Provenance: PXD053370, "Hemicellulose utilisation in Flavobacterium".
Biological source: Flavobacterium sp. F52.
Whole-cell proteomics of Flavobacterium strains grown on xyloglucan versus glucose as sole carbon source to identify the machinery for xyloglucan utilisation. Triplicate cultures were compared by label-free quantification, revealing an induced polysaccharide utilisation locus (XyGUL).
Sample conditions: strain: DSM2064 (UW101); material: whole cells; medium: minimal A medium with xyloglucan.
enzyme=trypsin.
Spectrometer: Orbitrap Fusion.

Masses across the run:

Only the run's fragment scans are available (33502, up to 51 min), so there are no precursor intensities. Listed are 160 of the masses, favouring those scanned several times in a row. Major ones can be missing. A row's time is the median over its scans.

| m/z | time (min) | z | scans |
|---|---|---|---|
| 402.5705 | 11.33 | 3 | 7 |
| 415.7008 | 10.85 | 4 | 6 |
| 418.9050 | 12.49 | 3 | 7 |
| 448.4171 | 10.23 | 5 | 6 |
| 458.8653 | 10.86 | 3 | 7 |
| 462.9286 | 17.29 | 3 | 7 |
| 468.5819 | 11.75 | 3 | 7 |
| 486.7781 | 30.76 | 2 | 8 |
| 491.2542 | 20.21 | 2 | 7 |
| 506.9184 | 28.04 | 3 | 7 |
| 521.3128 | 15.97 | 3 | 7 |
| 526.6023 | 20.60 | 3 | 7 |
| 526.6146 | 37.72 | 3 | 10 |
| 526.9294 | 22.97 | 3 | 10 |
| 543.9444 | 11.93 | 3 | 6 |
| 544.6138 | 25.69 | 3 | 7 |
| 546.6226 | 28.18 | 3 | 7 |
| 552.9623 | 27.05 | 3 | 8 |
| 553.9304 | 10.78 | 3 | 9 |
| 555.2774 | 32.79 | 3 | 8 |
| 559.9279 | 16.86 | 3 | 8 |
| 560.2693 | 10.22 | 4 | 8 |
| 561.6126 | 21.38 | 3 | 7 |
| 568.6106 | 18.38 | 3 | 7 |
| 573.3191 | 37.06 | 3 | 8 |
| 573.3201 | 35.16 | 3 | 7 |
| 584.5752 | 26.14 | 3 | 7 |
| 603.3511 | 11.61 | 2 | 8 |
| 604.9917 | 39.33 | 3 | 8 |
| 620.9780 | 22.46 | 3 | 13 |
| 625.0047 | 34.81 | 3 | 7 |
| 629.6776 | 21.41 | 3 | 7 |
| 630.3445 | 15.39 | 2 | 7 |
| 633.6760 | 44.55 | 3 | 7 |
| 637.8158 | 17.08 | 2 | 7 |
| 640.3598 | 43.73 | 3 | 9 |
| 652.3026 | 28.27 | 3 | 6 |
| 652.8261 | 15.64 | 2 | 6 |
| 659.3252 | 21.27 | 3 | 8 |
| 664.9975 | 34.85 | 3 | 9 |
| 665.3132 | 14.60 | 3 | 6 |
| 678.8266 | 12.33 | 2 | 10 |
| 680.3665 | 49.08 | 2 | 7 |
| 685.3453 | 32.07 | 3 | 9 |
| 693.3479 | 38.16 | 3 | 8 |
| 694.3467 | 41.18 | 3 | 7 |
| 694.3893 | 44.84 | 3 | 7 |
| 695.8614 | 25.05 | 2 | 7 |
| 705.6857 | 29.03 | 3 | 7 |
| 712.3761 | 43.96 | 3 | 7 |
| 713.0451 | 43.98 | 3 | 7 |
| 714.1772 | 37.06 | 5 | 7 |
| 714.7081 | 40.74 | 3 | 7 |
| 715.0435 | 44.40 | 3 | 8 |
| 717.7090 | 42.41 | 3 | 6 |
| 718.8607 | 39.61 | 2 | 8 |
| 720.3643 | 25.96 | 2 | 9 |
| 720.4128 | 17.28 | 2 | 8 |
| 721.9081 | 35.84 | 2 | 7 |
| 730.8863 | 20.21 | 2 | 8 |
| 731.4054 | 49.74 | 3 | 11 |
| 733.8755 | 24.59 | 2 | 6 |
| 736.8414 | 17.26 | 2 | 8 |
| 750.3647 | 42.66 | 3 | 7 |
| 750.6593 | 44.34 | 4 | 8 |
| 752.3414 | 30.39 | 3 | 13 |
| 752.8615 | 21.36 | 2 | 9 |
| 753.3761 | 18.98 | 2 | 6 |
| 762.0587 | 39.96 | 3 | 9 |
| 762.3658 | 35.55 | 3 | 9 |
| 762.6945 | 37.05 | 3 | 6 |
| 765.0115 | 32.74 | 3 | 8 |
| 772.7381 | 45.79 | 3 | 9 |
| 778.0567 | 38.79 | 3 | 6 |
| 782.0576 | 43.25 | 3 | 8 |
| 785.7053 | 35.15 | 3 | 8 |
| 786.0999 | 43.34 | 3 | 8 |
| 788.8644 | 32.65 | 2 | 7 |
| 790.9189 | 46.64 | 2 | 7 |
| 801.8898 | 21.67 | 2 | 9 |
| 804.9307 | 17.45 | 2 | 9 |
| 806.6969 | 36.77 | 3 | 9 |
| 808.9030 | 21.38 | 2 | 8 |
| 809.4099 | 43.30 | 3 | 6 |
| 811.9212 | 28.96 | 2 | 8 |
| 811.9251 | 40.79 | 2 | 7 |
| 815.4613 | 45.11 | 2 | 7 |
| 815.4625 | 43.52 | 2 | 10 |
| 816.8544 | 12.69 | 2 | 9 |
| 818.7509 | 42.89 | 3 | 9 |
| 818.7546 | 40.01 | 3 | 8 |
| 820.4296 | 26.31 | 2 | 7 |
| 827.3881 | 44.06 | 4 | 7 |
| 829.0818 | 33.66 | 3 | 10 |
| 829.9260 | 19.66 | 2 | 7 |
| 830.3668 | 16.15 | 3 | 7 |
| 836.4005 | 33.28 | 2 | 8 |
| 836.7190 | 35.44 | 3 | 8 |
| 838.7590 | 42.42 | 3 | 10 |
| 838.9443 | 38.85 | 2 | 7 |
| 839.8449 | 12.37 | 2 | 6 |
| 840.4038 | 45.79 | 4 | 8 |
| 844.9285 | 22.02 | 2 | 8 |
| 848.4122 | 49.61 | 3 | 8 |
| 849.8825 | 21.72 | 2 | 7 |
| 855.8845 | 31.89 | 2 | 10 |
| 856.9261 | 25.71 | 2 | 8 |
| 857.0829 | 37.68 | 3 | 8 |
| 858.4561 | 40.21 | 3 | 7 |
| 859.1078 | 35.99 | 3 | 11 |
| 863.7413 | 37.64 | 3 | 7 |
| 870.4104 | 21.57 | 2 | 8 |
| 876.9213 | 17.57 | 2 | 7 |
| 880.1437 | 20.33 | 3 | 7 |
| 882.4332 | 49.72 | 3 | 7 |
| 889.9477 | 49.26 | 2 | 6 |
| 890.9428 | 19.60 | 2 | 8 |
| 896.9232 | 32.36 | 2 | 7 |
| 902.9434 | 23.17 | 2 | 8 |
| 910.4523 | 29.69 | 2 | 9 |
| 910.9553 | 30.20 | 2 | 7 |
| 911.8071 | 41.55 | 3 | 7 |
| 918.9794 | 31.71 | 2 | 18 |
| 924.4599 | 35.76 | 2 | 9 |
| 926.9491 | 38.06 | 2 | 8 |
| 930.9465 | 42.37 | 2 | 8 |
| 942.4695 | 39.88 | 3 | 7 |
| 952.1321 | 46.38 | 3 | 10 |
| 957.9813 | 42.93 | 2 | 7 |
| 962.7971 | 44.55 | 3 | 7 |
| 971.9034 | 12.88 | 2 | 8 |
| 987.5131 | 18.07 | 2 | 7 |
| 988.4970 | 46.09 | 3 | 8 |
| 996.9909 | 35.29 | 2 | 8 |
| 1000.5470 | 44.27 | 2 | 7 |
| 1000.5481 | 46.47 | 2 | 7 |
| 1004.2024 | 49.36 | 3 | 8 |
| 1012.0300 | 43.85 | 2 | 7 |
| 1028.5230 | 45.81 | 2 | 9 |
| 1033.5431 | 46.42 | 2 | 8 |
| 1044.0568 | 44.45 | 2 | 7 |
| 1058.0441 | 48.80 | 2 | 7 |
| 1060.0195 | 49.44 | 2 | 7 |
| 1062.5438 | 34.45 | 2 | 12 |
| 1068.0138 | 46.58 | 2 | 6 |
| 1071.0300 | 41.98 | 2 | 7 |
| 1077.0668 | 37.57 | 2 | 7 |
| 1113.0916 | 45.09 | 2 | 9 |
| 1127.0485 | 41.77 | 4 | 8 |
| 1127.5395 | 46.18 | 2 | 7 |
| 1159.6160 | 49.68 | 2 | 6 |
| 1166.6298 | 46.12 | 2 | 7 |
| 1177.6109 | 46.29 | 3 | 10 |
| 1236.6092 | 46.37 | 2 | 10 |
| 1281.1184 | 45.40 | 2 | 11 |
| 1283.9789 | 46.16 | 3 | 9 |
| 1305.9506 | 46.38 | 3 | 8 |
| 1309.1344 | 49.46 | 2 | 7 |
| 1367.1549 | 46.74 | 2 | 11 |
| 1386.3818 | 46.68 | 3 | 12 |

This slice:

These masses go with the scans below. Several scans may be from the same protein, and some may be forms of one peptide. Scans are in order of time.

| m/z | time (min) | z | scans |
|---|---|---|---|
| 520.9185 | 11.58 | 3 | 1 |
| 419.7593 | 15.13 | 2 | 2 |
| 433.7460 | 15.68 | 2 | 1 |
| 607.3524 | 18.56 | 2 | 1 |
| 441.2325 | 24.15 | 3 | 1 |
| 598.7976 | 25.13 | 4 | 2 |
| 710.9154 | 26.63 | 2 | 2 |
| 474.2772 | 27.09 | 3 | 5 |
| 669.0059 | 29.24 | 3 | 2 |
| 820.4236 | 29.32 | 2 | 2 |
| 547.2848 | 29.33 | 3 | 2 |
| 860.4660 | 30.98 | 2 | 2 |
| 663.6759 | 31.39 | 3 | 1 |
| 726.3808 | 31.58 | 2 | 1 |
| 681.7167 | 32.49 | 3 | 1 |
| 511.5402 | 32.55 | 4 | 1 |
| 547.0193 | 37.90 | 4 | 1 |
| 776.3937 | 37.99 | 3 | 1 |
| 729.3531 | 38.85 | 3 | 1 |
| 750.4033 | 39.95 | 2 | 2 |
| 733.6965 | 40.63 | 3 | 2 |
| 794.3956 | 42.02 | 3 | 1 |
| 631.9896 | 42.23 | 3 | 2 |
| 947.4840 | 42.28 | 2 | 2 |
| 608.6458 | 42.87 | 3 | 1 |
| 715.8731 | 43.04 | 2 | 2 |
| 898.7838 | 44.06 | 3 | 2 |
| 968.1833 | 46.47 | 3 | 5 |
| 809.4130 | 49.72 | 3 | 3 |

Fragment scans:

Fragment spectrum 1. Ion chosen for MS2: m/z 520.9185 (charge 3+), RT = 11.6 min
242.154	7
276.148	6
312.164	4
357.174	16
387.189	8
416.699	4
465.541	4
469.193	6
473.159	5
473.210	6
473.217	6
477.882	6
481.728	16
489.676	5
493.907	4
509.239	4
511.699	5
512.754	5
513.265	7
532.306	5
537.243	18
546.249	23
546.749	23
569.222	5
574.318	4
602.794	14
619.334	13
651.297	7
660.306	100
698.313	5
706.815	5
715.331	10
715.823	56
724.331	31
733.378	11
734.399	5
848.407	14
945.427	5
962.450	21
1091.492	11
Sequence: LQDIENDNSKQEK [0.99]
Assignments: 532.306 -> y4, 619.334 -> y5 +S, 733.378 -> y6 +N, 848.407 -> y7 +D, 962.450 -> y8 +N, 481.728 -> y8^2, 1091.492 -> y9 +E, 546.249 -> y9^2, 602.794 -> y10^2 +I, 660.306 -> y11^2 +D, 724.331 -> y12^2 +Q, 357.174 -> b3 +LQD, 387.189 -> y3-17, 945.427 -> y8-17, 473.217 -> y8-17^2, 537.243 -> y9-18^2, 651.297 -> y11-18^2, 715.331 -> y12-18^2, 715.823 -> y12-17^2, 473.159 -> internal-ENDN, 546.749 -> y9^2 isotope

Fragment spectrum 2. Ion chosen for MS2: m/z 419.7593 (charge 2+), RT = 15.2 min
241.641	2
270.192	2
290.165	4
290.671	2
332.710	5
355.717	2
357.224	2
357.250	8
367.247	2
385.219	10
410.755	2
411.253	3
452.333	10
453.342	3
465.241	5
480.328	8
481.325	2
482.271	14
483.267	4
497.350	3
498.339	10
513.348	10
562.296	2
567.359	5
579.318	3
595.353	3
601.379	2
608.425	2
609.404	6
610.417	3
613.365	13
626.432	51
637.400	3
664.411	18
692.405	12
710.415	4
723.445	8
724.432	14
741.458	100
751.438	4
Sequence: PDLRPIK [0.99]
Assignments: 357.250 -> y3 +PIK, 513.348 -> y4 +R, 626.432 -> y5 +L, 741.458 -> y6 +D, 482.271 -> b4, 241.641 -> b4^2, 579.318 -> b5 +P, 290.165 -> b5^2, 692.405 -> b6 +I, 609.404 -> y5-17, 723.445 -> y6-18, 724.432 -> y6-17, 465.241 -> b4-17, 562.296 -> b5-17, 664.411 -> a6, 410.755 -> prec-18^2, 270.192 -> internal-LR, 385.219 -> internal-DLR, 480.328 -> internal-LRPI

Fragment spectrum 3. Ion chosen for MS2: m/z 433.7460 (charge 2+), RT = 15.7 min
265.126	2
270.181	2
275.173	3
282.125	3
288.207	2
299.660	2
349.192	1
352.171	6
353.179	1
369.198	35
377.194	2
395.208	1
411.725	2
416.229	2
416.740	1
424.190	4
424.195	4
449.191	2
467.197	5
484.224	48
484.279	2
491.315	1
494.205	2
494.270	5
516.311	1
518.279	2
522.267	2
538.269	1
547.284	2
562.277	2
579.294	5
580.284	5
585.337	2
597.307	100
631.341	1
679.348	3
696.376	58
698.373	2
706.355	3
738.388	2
Sequence: GLVLDGHR [0.99]
Protein: 23S rRNA pseudouridine2605 synthase (rluF_1, A0AAC9CY90, Flavobacterium anhuiense)
Assignments: 369.198 -> y3 +GHR, 484.224 -> y4 +D, 597.307 -> y5 +L, 696.376 -> y6 +V, 270.181 -> b3 +GLV, 352.171 -> y3-17, 467.197 -> y4-17, 579.294 -> y5-18, 580.284 -> y5-17, 679.348 -> y6-17

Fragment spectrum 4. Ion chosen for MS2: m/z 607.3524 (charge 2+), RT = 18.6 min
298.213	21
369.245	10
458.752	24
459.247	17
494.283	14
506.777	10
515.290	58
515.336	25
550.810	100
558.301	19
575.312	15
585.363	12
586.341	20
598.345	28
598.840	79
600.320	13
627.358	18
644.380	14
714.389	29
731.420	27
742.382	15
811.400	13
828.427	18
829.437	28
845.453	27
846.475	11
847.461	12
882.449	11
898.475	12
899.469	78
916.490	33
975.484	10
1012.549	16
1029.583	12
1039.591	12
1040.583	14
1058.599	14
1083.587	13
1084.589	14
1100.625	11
Sequence: IAIANSEALRR [0.99]
Assignments: 515.336 -> y4, 644.380 -> y5 +E, 731.420 -> y6 +S, 845.453 -> y7 +N, 916.490 -> y8 +A, 458.752 -> y8^2, 1029.583 -> y9 +I, 515.290 -> y9^2, 1100.625 -> y10 +A, 550.810 -> y10^2, 298.213 -> b3 +IAI, 369.245 -> b4 +A, 1039.591 -> b10, 627.358 -> y5-17, 714.389 -> y6-17, 828.427 -> y7-17, 898.475 -> y8-18, 899.469 -> y8-17, 1012.549 -> y9-17, 506.777 -> y9-17^2, 1083.587 -> y10-17, 598.345 -> prec-18^2, 598.840 -> prec-17^2, 1084.589 -> y10-17 isotope

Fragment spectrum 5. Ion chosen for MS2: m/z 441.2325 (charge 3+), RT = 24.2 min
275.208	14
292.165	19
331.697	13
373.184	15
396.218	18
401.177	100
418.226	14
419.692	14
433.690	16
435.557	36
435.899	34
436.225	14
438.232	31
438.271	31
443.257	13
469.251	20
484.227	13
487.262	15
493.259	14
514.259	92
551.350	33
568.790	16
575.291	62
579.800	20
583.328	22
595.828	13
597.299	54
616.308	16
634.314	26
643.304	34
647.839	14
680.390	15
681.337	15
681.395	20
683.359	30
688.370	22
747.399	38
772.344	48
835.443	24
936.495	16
Sequence: KGAETFLHFGSK [0.99]
Assignments: 438.232 -> y4, 575.291 -> y5 +H, 688.370 -> y6 +L, 835.443 -> y7 +F, 418.226 -> y7^2, 936.495 -> y8 +T, 568.790 -> y10^2 +AE, 597.299 -> y11^2 +G, 634.314 -> b6, 747.399 -> b7 +L, 616.308 -> b6-18, 435.557 -> prec-17^3

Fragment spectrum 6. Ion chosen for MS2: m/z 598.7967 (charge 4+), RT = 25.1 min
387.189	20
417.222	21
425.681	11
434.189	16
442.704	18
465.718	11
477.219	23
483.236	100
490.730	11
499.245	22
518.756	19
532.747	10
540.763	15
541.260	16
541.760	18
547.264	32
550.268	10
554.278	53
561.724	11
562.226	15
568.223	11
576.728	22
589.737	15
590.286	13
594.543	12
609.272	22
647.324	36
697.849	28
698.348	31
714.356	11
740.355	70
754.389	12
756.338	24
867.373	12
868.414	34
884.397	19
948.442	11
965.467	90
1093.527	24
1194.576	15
Sequence: NDKHNFQLTVTGAPQWHNQR isolated at M+1 [0.90]
Assignments: 417.222 -> y3 +NQR, 554.278 -> y4 +H, 740.355 -> y5 +W, 868.414 -> y6 +Q, 965.467 -> y7 +P, 483.236 -> y7^2, 518.756 -> y8^2 +A, 1093.527 -> y9 +G, 547.264 -> y9^2, 1194.576 -> y10 +T, 647.324 -> y11^2 +V, 697.849 -> y12^2 +T, 754.389 -> y13^2 +L, 609.272 -> b5, 756.338 -> b6 +F, 884.397 -> b7 +Q, 442.704 -> b7^2, 499.245 -> b8^2 +L, 948.442 -> y7-17, 477.219 -> b4-18, 867.373 -> b7-17, 434.189 -> b7-17^2, 490.730 -> b8-17^2, 540.763 -> b9-18^2, 541.260 -> b9-17^2, 541.760 -> b9-17^2 isotope, 698.348 -> y12^2 isotope

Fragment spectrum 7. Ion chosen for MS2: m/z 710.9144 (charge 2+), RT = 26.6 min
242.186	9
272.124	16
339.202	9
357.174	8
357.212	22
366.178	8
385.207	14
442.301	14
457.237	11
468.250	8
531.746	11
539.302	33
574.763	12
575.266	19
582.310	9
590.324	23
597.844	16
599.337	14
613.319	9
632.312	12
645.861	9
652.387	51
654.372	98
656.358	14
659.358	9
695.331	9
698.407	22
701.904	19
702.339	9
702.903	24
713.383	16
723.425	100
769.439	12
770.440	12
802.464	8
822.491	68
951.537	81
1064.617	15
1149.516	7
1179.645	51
Sequence: IKDIEVAINLHR [0.99]
Assignments: 539.302 -> y4, 652.387 -> y5 +I, 723.425 -> y6 +A, 822.491 -> y7 +V, 951.537 -> y8 +E, 1064.617 -> y9 +I, 1179.645 -> y10 +D, 590.324 -> y10^2, 654.372 -> y11^2 +K, 242.186 -> b2 +IK, 357.212 -> b3 +D, 599.337 -> b5 +IE, 698.407 -> b6 +V, 769.439 -> b7 +A, 645.861 -> y11-17^2, 339.202 -> b3-18, 582.310 -> b5-17, 701.904 -> prec-18^2

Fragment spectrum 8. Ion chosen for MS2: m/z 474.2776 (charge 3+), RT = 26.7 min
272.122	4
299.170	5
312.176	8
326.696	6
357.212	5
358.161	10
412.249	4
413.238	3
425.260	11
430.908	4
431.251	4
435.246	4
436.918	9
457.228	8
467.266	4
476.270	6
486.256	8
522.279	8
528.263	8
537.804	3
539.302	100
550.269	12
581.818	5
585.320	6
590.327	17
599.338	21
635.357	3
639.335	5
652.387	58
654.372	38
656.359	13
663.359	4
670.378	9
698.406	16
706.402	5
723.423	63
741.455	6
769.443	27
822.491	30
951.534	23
Same neutral mass as scan 7, in a different charge state and at about the same time. The peaks in common include that scan's b7, y4, y5, y6, y7, y8, y10^2 and y11^2.
Sequence: IKDIEVAINLHR [0.99]
Assignments: 312.176 -> y2 +HR, 425.260 -> y3 +L, 539.302 -> y4 +N, 652.387 -> y5 +I, 326.696 -> y5^2, 723.423 -> y6 +A, 822.491 -> y7 +V, 951.534 -> y8 +E, 476.270 -> y8^2, 590.327 -> y10^2 +DI, 654.372 -> y11^2 +K, 357.212 -> b3 +IKD, 599.338 -> b5 +IE, 698.406 -> b6 +V, 769.443 -> b7 +A, 522.279 -> y4-17, 635.357 -> y5-17, 706.402 -> y6-17, 467.266 -> y8-18^2, 581.818 -> y10-17^2, 299.170 -> internal-AIN, 358.161 -> internal-DIE, 413.238 -> internal-IEVA, 457.228 -> internal-DIEV, 486.256 -> internal-KDIE

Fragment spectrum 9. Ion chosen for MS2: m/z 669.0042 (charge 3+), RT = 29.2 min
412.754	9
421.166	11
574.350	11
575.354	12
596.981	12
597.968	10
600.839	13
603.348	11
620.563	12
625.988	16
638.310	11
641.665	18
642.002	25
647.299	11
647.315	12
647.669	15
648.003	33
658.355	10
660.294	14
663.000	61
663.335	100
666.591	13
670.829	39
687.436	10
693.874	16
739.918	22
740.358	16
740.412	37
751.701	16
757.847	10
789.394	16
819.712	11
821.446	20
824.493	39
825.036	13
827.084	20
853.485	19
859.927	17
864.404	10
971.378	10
Sequence: ESM[Oxidation]YSDKNPLHLTNVLK [0.90]
Assignments: 574.350 -> y5, 687.436 -> y6 +L, 824.493 -> y7 +H, 412.754 -> y7^2, 739.918 -> y13^2, 821.446 -> y14^2 +Y, 596.981 -> y15^3 +M[Oxidation], 625.988 -> y16^3 +S, 971.378 -> b8, 757.847 -> b13-18^2, 864.404 -> b15-18^2, 647.669 -> prec-64^3, 663.000 -> prec-18^3, 663.335 -> prec-17^3, 648.003 -> prec-64^3 isotope

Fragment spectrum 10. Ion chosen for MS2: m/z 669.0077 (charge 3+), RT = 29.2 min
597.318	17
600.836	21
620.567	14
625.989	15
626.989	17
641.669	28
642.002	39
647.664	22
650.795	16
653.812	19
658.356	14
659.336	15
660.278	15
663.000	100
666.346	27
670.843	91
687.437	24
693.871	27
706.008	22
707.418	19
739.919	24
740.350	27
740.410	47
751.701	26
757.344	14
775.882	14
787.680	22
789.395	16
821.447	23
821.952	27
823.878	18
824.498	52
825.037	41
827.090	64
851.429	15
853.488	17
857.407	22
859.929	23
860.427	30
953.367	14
The same precursor as scan 9 and at about the same time. The peaks in common include scan 9's y6, y7, y13^2, y14^2 and y16^3.
Sequence: ESM[Oxidation]YSDKNPLHLTNVLK [0.90]
Assignments: 687.437 -> y6, 824.498 -> y7 +H, 739.919 -> y13^2, 821.447 -> y14^2 +Y, 625.989 -> y16^3 +SM[Oxidation], 823.878 -> b14^2, 953.367 -> b8-18, 663.000 -> prec-18^3, 821.952 -> y14^2 isotope

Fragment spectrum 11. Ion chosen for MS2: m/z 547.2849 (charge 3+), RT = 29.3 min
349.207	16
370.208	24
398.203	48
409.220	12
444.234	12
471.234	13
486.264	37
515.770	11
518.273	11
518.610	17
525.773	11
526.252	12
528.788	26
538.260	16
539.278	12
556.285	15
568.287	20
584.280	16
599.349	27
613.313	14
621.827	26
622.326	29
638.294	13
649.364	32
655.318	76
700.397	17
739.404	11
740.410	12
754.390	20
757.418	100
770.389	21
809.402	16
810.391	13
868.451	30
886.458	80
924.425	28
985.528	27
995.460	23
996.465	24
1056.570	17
Sequence: SPNVWAVEGTLHTTK [0.98]
Assignments: 349.207 -> y3 +TTK, 486.264 -> y4 +H, 599.349 -> y5 +L, 700.397 -> y6 +T, 757.418 -> y7 +G, 886.458 -> y8 +E, 985.528 -> y9 +V, 1056.570 -> y10 +A, 528.788 -> y10^2, 621.827 -> y11^2 +W, 518.273 -> y14^3 +PNV, 398.203 -> b4, 584.280 -> b5 +W, 655.318 -> b6 +A, 754.390 -> b7 +V, 739.404 -> y7-18, 370.208 -> y7-18^2, 868.451 -> y8-18, 613.313 -> y11-17^2, 638.294 -> b6-17, 556.285 -> a5, 409.220 -> internal-GTLH, 471.234 -> internal-NVWA, 568.287 -> internal-PNVWA, 518.610 -> y14^3 isotope, 622.326 -> y11^2 isotope

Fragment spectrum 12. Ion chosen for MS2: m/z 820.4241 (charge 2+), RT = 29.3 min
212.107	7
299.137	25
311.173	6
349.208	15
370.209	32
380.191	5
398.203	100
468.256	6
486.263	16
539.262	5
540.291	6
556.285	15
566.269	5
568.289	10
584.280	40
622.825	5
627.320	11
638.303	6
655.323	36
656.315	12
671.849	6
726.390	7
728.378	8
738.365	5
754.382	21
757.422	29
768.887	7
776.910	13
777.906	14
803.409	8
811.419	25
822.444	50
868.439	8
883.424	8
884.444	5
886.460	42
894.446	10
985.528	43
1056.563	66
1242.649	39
Same neutral mass as scan 11, in a different charge state and at about the same time. Shared peaks include scan 11's b6, b7, y3, y4, y7, y8, y9 and y10.
Sequence: SPNVWAVEGTLHTTK [0.99]
Assignments: 349.208 -> y3 +TTK, 486.263 -> y4 +H, 757.422 -> y7 +GTL, 886.460 -> y8 +E, 985.528 -> y9 +V, 1056.563 -> y10 +A, 1242.649 -> y11 +W, 728.378 -> y13^2 +NV, 776.910 -> y14^2 +P, 299.137 -> b3 +SPN, 398.203 -> b4 +V, 584.280 -> b5 +W, 655.323 -> b6 +A, 754.382 -> b7 +V, 883.424 -> b8 +E, 468.256 -> y4-18, 370.209 -> y7-18^2, 868.439 -> y8-18, 380.191 -> b4-18, 566.269 -> b5-18, 638.303 -> b6-17, 738.365 -> b14-18^2, 556.285 -> a5, 627.320 -> a6, 726.390 -> a7, 811.419 -> prec-18^2, 311.173 -> internal-PNV, 568.289 -> internal-PNVWA

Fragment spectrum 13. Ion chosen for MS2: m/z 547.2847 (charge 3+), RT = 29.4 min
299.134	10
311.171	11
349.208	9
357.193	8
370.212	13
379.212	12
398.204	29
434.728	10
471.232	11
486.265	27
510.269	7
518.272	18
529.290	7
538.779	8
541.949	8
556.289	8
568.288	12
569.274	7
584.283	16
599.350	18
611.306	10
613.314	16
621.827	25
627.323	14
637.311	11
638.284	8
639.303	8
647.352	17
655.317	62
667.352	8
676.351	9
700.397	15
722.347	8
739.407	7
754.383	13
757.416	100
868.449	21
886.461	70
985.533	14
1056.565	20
The same precursor as scan 11 and at about the same time. The peaks in common include that scan's y5, y6, y7, y8, y9, y10, y11^2 and y14^3.
Sequence: SPNVWAVEGTLHTTK [0.98]
Assignments: 349.208 -> y3 +TTK, 486.265 -> y4 +H, 599.350 -> y5 +L, 700.397 -> y6 +T, 757.416 -> y7 +G, 379.212 -> y7^2, 886.461 -> y8 +E, 985.533 -> y9 +V, 1056.565 -> y10 +A, 621.827 -> y11^2 +W, 518.272 -> y14^3 +PNV, 299.134 -> b3 +SPN, 398.204 -> b4 +V, 584.283 -> b5 +W, 655.317 -> b6 +A, 754.383 -> b7 +V, 739.407 -> y7-18, 370.212 -> y7-18^2, 868.449 -> y8-18, 434.728 -> y8-18^2, 613.314 -> y11-17^2, 637.311 -> b6-18, 638.284 -> b6-17, 556.289 -> a5, 627.323 -> a6, 311.171 -> internal-PNV, 357.193 -> internal-VWA, 471.232 -> internal-NVWA, 568.288 -> internal-PNVWA, 667.352 -> internal-PNVWAV

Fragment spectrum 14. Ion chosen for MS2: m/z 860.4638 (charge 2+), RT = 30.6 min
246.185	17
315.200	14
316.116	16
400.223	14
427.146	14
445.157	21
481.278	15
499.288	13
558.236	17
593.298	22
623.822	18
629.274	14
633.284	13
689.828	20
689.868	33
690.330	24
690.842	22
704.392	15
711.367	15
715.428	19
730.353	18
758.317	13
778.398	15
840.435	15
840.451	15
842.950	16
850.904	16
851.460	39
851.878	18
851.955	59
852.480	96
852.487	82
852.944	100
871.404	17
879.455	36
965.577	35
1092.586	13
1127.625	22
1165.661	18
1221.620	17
Sequence: ELVNHPDIQVTLVDK [0.60]; AAGVTVQNVTGTFGTAPK isolated at M+1 [0.15]
More than one peptide fits the precursor and some of the fragments.
Assignments (top candidate): 1127.625 -> y10, 689.868 -> y12^2 +NH, 593.298 -> b5, 623.822 -> b11^2, 778.398 -> b14-18^2, 851.460 -> prec-18^2, 851.955 -> prec-17^2

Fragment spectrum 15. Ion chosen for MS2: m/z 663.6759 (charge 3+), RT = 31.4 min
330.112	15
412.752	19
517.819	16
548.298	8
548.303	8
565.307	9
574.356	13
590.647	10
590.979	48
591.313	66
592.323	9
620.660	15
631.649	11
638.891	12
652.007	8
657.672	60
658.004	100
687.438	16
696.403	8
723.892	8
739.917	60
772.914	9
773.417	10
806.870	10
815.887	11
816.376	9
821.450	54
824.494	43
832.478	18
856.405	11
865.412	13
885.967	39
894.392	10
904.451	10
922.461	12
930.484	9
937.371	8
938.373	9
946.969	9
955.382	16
Relative to scan 9, the neutral mass is about 15.98 Da lighter. The peaks in common include that scan's y5, y6, y7, y7^2, y13^2 and y14^2. Shifted by that mass, divided by the ion's charge: scan 9's b8 to 955.382, y16^3 to 620.660.
Sequence: ESMYSDKNPLHLTNVLK [0.99]
Assignments: 574.356 -> y5, 687.438 -> y6 +L, 824.494 -> y7 +H, 412.752 -> y7^2, 517.819 -> y9^2 +PL, 638.891 -> y11^2 +KN, 696.403 -> y12^2 +D, 739.917 -> y13^2 +S, 821.450 -> y14^2 +Y, 930.484 -> y16^2 +SM, 620.660 -> y16^3, 955.382 -> b8, 815.887 -> b14^2, 865.412 -> b15^2 +V, 330.112 -> b3-18, 937.371 -> b8-18, 806.870 -> b14-18^2, 856.405 -> b15-18^2, 657.672 -> prec-18^3, 658.004 -> prec-17^3, 938.373 -> b8-18 isotope

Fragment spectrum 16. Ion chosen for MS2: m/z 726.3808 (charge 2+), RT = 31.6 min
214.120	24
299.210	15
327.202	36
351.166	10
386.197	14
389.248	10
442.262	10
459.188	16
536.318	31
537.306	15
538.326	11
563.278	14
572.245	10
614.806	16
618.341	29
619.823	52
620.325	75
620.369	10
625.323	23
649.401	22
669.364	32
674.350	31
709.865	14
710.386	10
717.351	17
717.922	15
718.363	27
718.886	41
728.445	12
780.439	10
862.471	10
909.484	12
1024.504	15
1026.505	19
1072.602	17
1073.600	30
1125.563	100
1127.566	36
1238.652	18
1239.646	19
Sequence: NVITDEMLFNKK [0.99]
Assignments: 389.248 -> y3 +NKK, 536.318 -> y4 +F, 649.401 -> y5 +L, 780.439 -> y6 +M, 909.484 -> y7 +E, 1024.504 -> y8 +D, 1125.563 -> y9 +T, 563.278 -> y9^2, 1238.652 -> y10 +I, 619.823 -> y10^2, 669.364 -> y11^2 +V, 214.120 -> b2 +NV, 327.202 -> b3 +I, 299.210 -> a3, 620.325 -> y10^2 isotope, 1239.646 -> y10 isotope

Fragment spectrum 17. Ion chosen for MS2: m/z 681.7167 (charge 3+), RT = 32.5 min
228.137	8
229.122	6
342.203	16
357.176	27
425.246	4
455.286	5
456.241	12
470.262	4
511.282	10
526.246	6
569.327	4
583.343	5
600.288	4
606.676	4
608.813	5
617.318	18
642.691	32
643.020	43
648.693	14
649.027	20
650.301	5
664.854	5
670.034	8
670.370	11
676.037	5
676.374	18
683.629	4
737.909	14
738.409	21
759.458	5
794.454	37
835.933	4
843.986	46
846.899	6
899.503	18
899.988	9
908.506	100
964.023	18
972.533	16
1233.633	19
Sequence: VQEVIIKPDFDKEEILK [0.99]
Assignments: 759.458 -> y6, 511.282 -> y8^2 +FD, 1233.633 -> y10 +PD, 617.318 -> y10^2, 737.909 -> y12^2 +IK, 794.454 -> y13^2 +I, 843.986 -> y14^2 +V, 908.506 -> y15^2 +E, 972.533 -> y16^2 +Q, 648.693 -> y16^3, 357.176 -> b3 +VQE, 456.241 -> b4 +V, 569.327 -> b5 +I, 835.933 -> b14^2, 899.503 -> y15-18^2, 899.988 -> y15-17^2, 964.023 -> y16-17^2, 676.037 -> prec-17^3, 342.203 -> internal-EVI, 455.286 -> internal-EVII, 470.262 -> internal-QEVI, 649.027 -> y16^3 isotope, 738.409 -> y12^2 isotope

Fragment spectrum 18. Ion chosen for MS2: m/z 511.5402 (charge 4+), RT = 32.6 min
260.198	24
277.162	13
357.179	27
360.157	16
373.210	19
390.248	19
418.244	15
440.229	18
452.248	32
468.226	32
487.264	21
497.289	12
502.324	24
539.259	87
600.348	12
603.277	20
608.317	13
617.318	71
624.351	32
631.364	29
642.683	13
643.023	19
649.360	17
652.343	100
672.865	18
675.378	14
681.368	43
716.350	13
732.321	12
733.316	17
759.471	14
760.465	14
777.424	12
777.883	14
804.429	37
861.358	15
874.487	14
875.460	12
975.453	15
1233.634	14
The same neutral mass as scan 17, in a different charge state and at about the same time. Shared peaks include scan 17's b3, y6, y10 and y10^2.
Sequence: VQEVIIKPDFDKEEILK [0.99]
Assignments: 260.198 -> y2 +LK, 502.324 -> y4 +EI, 631.364 -> y5 +E, 759.471 -> y6 +K, 874.487 -> y7 +D, 1233.634 -> y10 +PDF, 617.318 -> y10^2, 681.368 -> y11^2 +K, 357.179 -> b3 +VQE, 608.317 -> y10-18^2, 672.865 -> y11-17^2, 360.157 -> internal-PDF, 603.277 -> internal-PDFDK, 732.321 -> internal-PDFDKE

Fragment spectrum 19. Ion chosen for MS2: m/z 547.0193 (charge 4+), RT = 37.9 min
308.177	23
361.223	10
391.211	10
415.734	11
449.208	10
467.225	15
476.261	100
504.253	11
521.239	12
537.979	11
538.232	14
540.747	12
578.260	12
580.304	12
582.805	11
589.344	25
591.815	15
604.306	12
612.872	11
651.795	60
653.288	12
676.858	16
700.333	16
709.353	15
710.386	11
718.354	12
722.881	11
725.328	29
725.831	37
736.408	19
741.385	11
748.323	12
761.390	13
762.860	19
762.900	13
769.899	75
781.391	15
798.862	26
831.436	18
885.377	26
Sequence: HGIPAIFFFNGVHEDYHGK [0.99]
Assignments: 504.253 -> y4, 748.323 -> y6 +ED, 885.377 -> y7 +H, 521.239 -> y9^2 +GV, 578.260 -> y10^2 +N, 651.795 -> y11^2 +F, 725.328 -> y12^2 +F, 798.862 -> y13^2 +F, 476.261 -> b5, 589.344 -> b6 +I, 736.408 -> b7 +F, 725.831 -> y12^2 isotope

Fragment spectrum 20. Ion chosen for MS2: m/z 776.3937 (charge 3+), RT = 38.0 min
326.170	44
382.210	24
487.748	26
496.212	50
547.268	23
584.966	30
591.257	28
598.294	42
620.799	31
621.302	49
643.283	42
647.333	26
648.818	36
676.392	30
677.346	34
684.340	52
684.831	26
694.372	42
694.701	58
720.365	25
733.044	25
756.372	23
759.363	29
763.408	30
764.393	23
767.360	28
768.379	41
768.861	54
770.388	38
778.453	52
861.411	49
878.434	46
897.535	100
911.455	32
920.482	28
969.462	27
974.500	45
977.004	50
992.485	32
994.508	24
Sequence: MDKNTTGLLLFTNDTDMIRK [0.90]
Protein: 23S rRNA pseudouridine2605 synthase (rluF_1, A0AAC9CY90, Flavobacterium anhuiense)
Assignments: 763.408 -> y6, 382.210 -> y6^2, 878.434 -> y7 +D, 992.485 -> y8 +N, 547.268 -> y9^2 +T, 620.799 -> y10^2 +F, 677.346 -> y11^2 +L, 977.004 -> y17^2, 694.372 -> y18^3 +K, 861.411 -> b8, 974.500 -> b9 +L, 487.748 -> b9^2, 770.388 -> prec-18^3, 694.701 -> y18^3 isotope
Likely also present: DAATHFFFDQINK/2 at m/z 777.37, with 496.212 -> b5, 643.283 -> b6, 764.393 -> y6, 911.455 -> y7

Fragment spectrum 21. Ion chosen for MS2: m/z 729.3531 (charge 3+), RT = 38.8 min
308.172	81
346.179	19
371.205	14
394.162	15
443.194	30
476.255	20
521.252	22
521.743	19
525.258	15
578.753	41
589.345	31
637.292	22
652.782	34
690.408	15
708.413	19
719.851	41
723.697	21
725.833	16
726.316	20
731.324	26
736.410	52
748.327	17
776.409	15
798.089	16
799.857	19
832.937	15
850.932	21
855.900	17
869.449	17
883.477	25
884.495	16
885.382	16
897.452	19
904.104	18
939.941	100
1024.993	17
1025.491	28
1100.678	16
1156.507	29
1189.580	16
Against scan 19, the neutral mass is about 0.99 Da heavier. Shared peaks include scan 19's b5, b6, b7, y6 and y7. Shifted by that mass, divided by the ion's charge: scan 19's y10^2 to 578.753, y12^2 to 725.833.
Sequence: HGIPAIFFFN[Deamidated]GVHEDYHGK [0.90]
Assignments: 748.327 -> y6, 885.382 -> y7 +H, 443.194 -> y7^2, 1156.507 -> y10 +N[Deamidated]GV, 578.753 -> y10^2, 725.833 -> y12^2 +FF, 855.900 -> y14^2 +IF, 939.941 -> y16^2 +PA, 1024.993 -> y18^2 +GI, 308.172 -> b3 +HGI, 476.255 -> b5 +PA, 589.345 -> b6 +I, 736.410 -> b7 +F, 883.477 -> b8 +F, 708.413 -> a7, 1025.491 -> y18^2 isotope

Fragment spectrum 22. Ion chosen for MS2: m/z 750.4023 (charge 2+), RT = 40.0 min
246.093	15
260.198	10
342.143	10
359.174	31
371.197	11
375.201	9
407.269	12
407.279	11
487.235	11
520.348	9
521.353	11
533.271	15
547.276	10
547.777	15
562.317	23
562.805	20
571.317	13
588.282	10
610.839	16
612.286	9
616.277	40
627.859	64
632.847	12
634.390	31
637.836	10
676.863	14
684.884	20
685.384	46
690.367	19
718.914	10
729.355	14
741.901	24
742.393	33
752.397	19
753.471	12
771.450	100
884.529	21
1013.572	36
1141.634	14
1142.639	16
Sequence: MNIQEIHNLFLK [0.99]
Assignments: 260.198 -> y2 +LK, 407.269 -> y3 +F, 520.348 -> y4 +L, 634.390 -> y5 +N, 771.450 -> y6 +H, 884.529 -> y7 +I, 1013.572 -> y8 +E, 1141.634 -> y9 +Q, 571.317 -> y9^2, 627.859 -> y10^2 +I, 684.884 -> y11^2 +N, 246.093 -> b2 +MN, 359.174 -> b3 +I, 487.235 -> b4 +Q, 616.277 -> b5 +E, 729.355 -> b6 +I, 547.276 -> b9^2 +HNL, 562.317 -> y9-18^2, 562.805 -> y9-17^2, 342.143 -> b3-17, 612.286 -> b10-17^2, 588.282 -> a5, 741.901 -> prec-17^2, 375.201 -> internal-NLF, 1142.639 -> y9 isotope

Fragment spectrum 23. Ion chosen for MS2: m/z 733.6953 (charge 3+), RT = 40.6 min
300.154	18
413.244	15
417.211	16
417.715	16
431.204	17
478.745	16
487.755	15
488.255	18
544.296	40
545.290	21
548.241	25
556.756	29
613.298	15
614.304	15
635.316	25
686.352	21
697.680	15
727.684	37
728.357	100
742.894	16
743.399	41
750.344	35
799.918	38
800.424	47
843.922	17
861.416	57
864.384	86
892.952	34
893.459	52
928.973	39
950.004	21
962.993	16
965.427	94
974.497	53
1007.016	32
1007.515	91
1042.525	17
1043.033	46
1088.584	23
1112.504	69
Relative to scan 20, this peptide measures about 128.10 Da lighter. Shared peaks include scan 20's b8, b9 and b9^2. Shifted by that mass, divided by the ion's charge: that scan's y6 to 635.316 (y5 here), y7 to 750.344 (y6 here), y8 to 864.384 (y7 here), y10^2 to 556.756 (y9^2 here), y11^2 to 613.298 (y10^2 here).
Sequence: MDKNTTGLLLFTNDTDMIR [0.90]
Protein: 23S rRNA pseudouridine2605 synthase (rluF_1, A0AAC9CY90, Flavobacterium anhuiense)
Assignments: 635.316 -> y5, 750.344 -> y6 +D, 864.384 -> y7 +N, 965.427 -> y8 +T, 1112.504 -> y9 +F, 556.756 -> y9^2, 613.298 -> y10^2 +L, 861.416 -> b8, 431.204 -> b8^2, 974.497 -> b9 +L, 487.755 -> b9^2, 544.296 -> b10^2 +L, 548.241 -> y9-17^2, 478.745 -> b9-18^2, 727.684 -> prec-18^3, 488.255 -> b9^2 isotope

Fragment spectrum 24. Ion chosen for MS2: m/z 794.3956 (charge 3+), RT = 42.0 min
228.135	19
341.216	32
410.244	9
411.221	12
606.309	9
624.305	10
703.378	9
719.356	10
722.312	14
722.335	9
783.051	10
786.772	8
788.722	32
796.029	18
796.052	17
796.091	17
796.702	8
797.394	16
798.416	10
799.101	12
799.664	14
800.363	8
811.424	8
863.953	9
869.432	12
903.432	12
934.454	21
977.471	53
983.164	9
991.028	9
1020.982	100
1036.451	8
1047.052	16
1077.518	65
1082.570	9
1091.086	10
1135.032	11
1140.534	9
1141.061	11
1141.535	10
Sequence: LNISSEFNLFQGHDLENLYK [0.60]
Assignments: 869.432 -> y14^2, 977.471 -> y16^2 +SE, 1020.982 -> y17^2 +S, 1077.518 -> y18^2 +I, 228.135 -> b2 +LN, 341.216 -> b3 +I, 410.244 -> b4-18, 411.221 -> b4-17, 788.722 -> prec-17^3

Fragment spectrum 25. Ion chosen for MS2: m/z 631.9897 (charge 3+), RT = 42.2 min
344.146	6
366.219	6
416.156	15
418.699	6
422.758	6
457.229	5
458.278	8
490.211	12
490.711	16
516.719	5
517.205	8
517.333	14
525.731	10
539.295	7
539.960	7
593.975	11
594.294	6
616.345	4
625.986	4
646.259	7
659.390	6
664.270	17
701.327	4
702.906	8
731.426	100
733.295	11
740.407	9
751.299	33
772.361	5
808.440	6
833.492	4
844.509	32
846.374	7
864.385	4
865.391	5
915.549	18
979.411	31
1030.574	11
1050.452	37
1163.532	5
Sequence: DYHTFSLDALVDELKK [0.99]
Assignments: 517.333 -> y4, 731.426 -> y6 +VD, 366.219 -> y6^2, 844.509 -> y7 +L, 422.758 -> y7^2, 915.549 -> y8 +A, 458.278 -> y8^2, 1030.574 -> y9 +D, 808.440 -> y14^2, 539.295 -> y14^3, 416.156 -> b3 +DYH, 517.205 -> b4 +T, 664.270 -> b5 +F, 751.299 -> b6 +S, 864.385 -> b7 +L, 979.411 -> b8 +D, 490.211 -> b8^2, 1050.452 -> b9 +A, 525.731 -> b9^2, 1163.532 -> b10 +L, 646.259 -> b5-18, 733.295 -> b6-18, 846.374 -> b7-18, 516.719 -> b9-18^2, 625.986 -> prec-18^3, 344.146 -> internal-VDE, 457.229 -> internal-LVDE

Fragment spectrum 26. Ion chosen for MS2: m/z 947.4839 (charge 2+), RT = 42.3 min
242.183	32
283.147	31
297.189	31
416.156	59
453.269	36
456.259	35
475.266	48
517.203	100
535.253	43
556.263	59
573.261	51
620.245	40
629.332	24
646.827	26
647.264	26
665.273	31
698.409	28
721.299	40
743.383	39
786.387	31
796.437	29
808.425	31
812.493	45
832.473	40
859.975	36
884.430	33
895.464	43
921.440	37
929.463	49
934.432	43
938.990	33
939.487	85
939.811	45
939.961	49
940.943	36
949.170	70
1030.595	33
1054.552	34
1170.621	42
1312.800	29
The same neutral mass as scan 25, at another charge and at about the same time. The peaks in common include scan 25's b3, b4, y9 and y14^2.
Sequence: DYHTFSLDALVDELKK [0.90]
Assignments: 1030.595 -> y9, 808.425 -> y14^2, 416.156 -> b3 +DYH, 517.203 -> b4 +T, 573.261 -> b10-18^2

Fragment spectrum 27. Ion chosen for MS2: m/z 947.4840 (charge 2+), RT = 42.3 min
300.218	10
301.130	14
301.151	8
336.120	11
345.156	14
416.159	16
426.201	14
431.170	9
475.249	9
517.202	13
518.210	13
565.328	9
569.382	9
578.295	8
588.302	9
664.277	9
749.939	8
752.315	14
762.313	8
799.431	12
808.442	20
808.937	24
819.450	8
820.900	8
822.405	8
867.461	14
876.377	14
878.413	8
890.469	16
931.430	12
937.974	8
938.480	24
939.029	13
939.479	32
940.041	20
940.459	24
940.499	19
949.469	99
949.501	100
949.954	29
The same precursor as scan 26 and at about the same time. Shared peaks include that scan's b3, b4 and y14^2.
Sequence: DYHTFSLDALVDELKK [0.90]
Assignments: 808.442 -> y14^2, 416.159 -> b3 +DYH, 517.202 -> b4 +T, 664.277 -> b5 +F, 799.431 -> y14-18^2, 938.480 -> prec-18^2, 808.937 -> y14^2 isotope

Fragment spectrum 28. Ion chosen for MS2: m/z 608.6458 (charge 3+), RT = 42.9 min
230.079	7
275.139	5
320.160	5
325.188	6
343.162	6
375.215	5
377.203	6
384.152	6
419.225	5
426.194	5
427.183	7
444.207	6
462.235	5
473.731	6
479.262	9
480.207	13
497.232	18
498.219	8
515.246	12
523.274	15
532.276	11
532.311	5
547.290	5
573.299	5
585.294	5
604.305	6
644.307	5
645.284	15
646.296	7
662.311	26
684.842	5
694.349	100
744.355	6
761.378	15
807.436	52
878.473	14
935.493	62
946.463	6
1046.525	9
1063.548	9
Sequence: DNLTAFVQGAISQQGFK [0.99]
Protein: Ferric enterobactin receptor (pfeA_3, A0AAC9CZC4, Flavobacterium anhuiense)
Assignments: 479.262 -> y4, 694.349 -> y6 +SQ, 807.436 -> y7 +I, 878.473 -> y8 +A, 935.493 -> y9 +G, 1063.548 -> y10 +Q, 532.276 -> y10^2, 230.079 -> b2 +DN, 343.162 -> b3 +L, 444.207 -> b4 +T, 515.246 -> b5 +A, 662.311 -> b6 +F, 761.378 -> b7 +V, 946.463 -> b9 +QG, 462.235 -> y4-17, 1046.525 -> y10-17, 523.274 -> y10-18^2, 573.299 -> y11-17^2, 426.194 -> b4-18, 427.183 -> b4-17, 497.232 -> b5-18, 498.219 -> b5-17, 644.307 -> b6-18, 645.284 -> b6-17, 744.355 -> b7-17, 320.160 -> internal-TAF, 419.225 -> internal-TAFV

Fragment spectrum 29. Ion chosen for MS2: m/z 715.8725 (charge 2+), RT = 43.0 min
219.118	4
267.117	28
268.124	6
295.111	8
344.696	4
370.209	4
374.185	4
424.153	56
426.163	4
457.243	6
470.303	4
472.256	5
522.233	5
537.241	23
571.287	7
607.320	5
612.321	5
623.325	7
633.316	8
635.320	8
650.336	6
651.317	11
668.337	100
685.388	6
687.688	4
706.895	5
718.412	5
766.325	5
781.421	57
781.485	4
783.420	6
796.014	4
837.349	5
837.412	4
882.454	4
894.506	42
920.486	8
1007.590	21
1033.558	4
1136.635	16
Sequence: YMELLLPNFYK [0.99]
Assignments: 457.243 -> y3 +FYK, 571.287 -> y4 +N, 668.337 -> y5 +P, 781.421 -> y6 +L, 894.506 -> y7 +L, 1007.590 -> y8 +L, 1136.635 -> y9 +E, 295.111 -> b2 +YM, 424.153 -> b3 +E, 537.241 -> b4 +L, 651.317 -> y5-17, 267.117 -> a2, 472.256 -> internal-LPNF, 522.233 -> internal-PNFY

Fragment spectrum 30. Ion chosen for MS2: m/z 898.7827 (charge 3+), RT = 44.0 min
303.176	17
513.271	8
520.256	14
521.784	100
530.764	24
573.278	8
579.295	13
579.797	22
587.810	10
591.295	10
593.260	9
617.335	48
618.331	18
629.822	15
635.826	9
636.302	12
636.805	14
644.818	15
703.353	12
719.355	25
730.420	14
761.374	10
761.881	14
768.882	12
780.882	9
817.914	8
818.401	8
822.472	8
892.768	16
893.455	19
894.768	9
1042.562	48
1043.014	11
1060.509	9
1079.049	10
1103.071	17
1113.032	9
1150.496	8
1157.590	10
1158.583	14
Sequence: no peptide assigned
Some peaks fit a peptide that may have been co-isolated: FMLQAGANNLLDFTDPSQISNLAGR/3 at m/z 898.45, with 303.176 -> y3, 520.256 -> b4, 591.295 -> b5, 617.335 -> y6, 719.355 -> b7, 730.420 -> y7, 1042.562 -> y10, 1157.590 -> y11

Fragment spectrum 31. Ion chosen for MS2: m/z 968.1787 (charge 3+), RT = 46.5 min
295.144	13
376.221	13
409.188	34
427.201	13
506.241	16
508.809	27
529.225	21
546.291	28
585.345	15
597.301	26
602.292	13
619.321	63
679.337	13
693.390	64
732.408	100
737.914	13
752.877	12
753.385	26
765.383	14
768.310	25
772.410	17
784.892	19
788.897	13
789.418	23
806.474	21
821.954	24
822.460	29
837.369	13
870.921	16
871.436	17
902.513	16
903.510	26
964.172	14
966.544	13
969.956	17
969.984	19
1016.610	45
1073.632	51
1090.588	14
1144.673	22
Sequence: FFNPIIGINEDPATGTAAGPLIGFLTQK [0.99]
Protein: Isomerase YddE (yddE, A0AAC9CZ42, Flavobacterium anhuiense)
Assignments: 376.221 -> y3 +TQK, 693.390 -> y6 +GFL, 806.474 -> y7 +I, 1016.610 -> y9 +PL, 508.809 -> y9^2, 1073.632 -> y10 +G, 1144.673 -> y11 +A, 737.914 -> y15^2, 821.954 -> y17^2 +PA, 295.144 -> b2 +FF, 409.188 -> b3 +N, 506.241 -> b4 +P, 619.321 -> b5 +I, 732.408 -> b6 +I, 789.418 -> b7 +G, 902.513 -> b8 +I, 602.292 -> b5-17, 772.410 -> b7-17, 822.460 -> y17^2 isotope

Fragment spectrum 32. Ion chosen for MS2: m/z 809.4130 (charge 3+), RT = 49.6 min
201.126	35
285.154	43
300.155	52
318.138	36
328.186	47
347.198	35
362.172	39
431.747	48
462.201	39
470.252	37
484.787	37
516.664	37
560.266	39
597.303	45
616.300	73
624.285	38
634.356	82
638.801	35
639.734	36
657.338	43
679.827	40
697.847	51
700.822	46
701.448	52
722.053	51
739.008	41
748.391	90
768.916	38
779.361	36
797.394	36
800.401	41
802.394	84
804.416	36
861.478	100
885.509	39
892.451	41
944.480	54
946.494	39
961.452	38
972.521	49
Sequence: unassigned

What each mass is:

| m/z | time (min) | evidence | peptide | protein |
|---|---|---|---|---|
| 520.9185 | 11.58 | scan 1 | LQDIENDNSKQEK | - |
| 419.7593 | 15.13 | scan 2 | PDLRPIK | - |
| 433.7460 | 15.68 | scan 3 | GLVLDGHR | 23S rRNA pseudouridine2605 synthase (A0AAC9CY90) |
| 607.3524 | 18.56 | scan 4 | IAIANSEALRR | - |
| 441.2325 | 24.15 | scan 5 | KGAETFLHFGSK | - |
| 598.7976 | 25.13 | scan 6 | NDKHNFQLTVTGAPQWHNQR isolated at M+1 | - |
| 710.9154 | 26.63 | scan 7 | IKDIEVAINLHR | - |
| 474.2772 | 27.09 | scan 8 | IKDIEVAINLHR | - |
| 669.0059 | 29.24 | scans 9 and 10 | ESM[Oxidation]YSDKNPLHLTNVLK | - |
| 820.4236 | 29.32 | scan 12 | SPNVWAVEGTLHTTK | - |
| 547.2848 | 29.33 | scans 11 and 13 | SPNVWAVEGTLHTTK | - |
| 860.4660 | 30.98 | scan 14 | ELVNHPDIQVTLVDK (uncertain) | - |
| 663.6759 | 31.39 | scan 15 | ESMYSDKNPLHLTNVLK | - |
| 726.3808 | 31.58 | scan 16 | NVITDEMLFNKK | - |
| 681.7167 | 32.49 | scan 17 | VQEVIIKPDFDKEEILK | - |
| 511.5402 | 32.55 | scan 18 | VQEVIIKPDFDKEEILK | - |
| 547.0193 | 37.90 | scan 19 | HGIPAIFFFNGVHEDYHGK | - |
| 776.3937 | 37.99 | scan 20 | MDKNTTGLLLFTNDTDMIRK | 23S rRNA pseudouridine2605 synthase (A0AAC9CY90) |
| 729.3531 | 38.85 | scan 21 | HGIPAIFFFN[Deamidated]GVHEDYHGK | - |
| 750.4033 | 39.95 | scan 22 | MNIQEIHNLFLK | - |
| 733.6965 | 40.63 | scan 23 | MDKNTTGLLLFTNDTDMIR | 23S rRNA pseudouridine2605 synthase (A0AAC9CY90) |
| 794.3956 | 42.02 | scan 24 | LNISSEFNLFQGHDLENLYK (uncertain) | - |
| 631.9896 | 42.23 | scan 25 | DYHTFSLDALVDELKK | - |
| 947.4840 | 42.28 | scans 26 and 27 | DYHTFSLDALVDELKK | - |
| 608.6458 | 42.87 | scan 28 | DNLTAFVQGAISQQGFK | Ferric enterobactin receptor (A0AAC9CZC4) |
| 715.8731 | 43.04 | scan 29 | YMELLLPNFYK | - |
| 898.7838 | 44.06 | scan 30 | unlabelled | - |
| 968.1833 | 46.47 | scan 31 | FFNPIIGINEDPATGTAAGPLIGFLTQK | yddE |
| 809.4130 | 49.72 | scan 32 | unlabelled | - |

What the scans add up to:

- Scans 3, 20 and 23: 3 peptides of 23S rRNA pseudouridine2605 synthase (rluF_1, A0AAC9CY90, Flavobacterium anhuiense). These scans cover residues 170-189 and 220-227 of its 302 residues.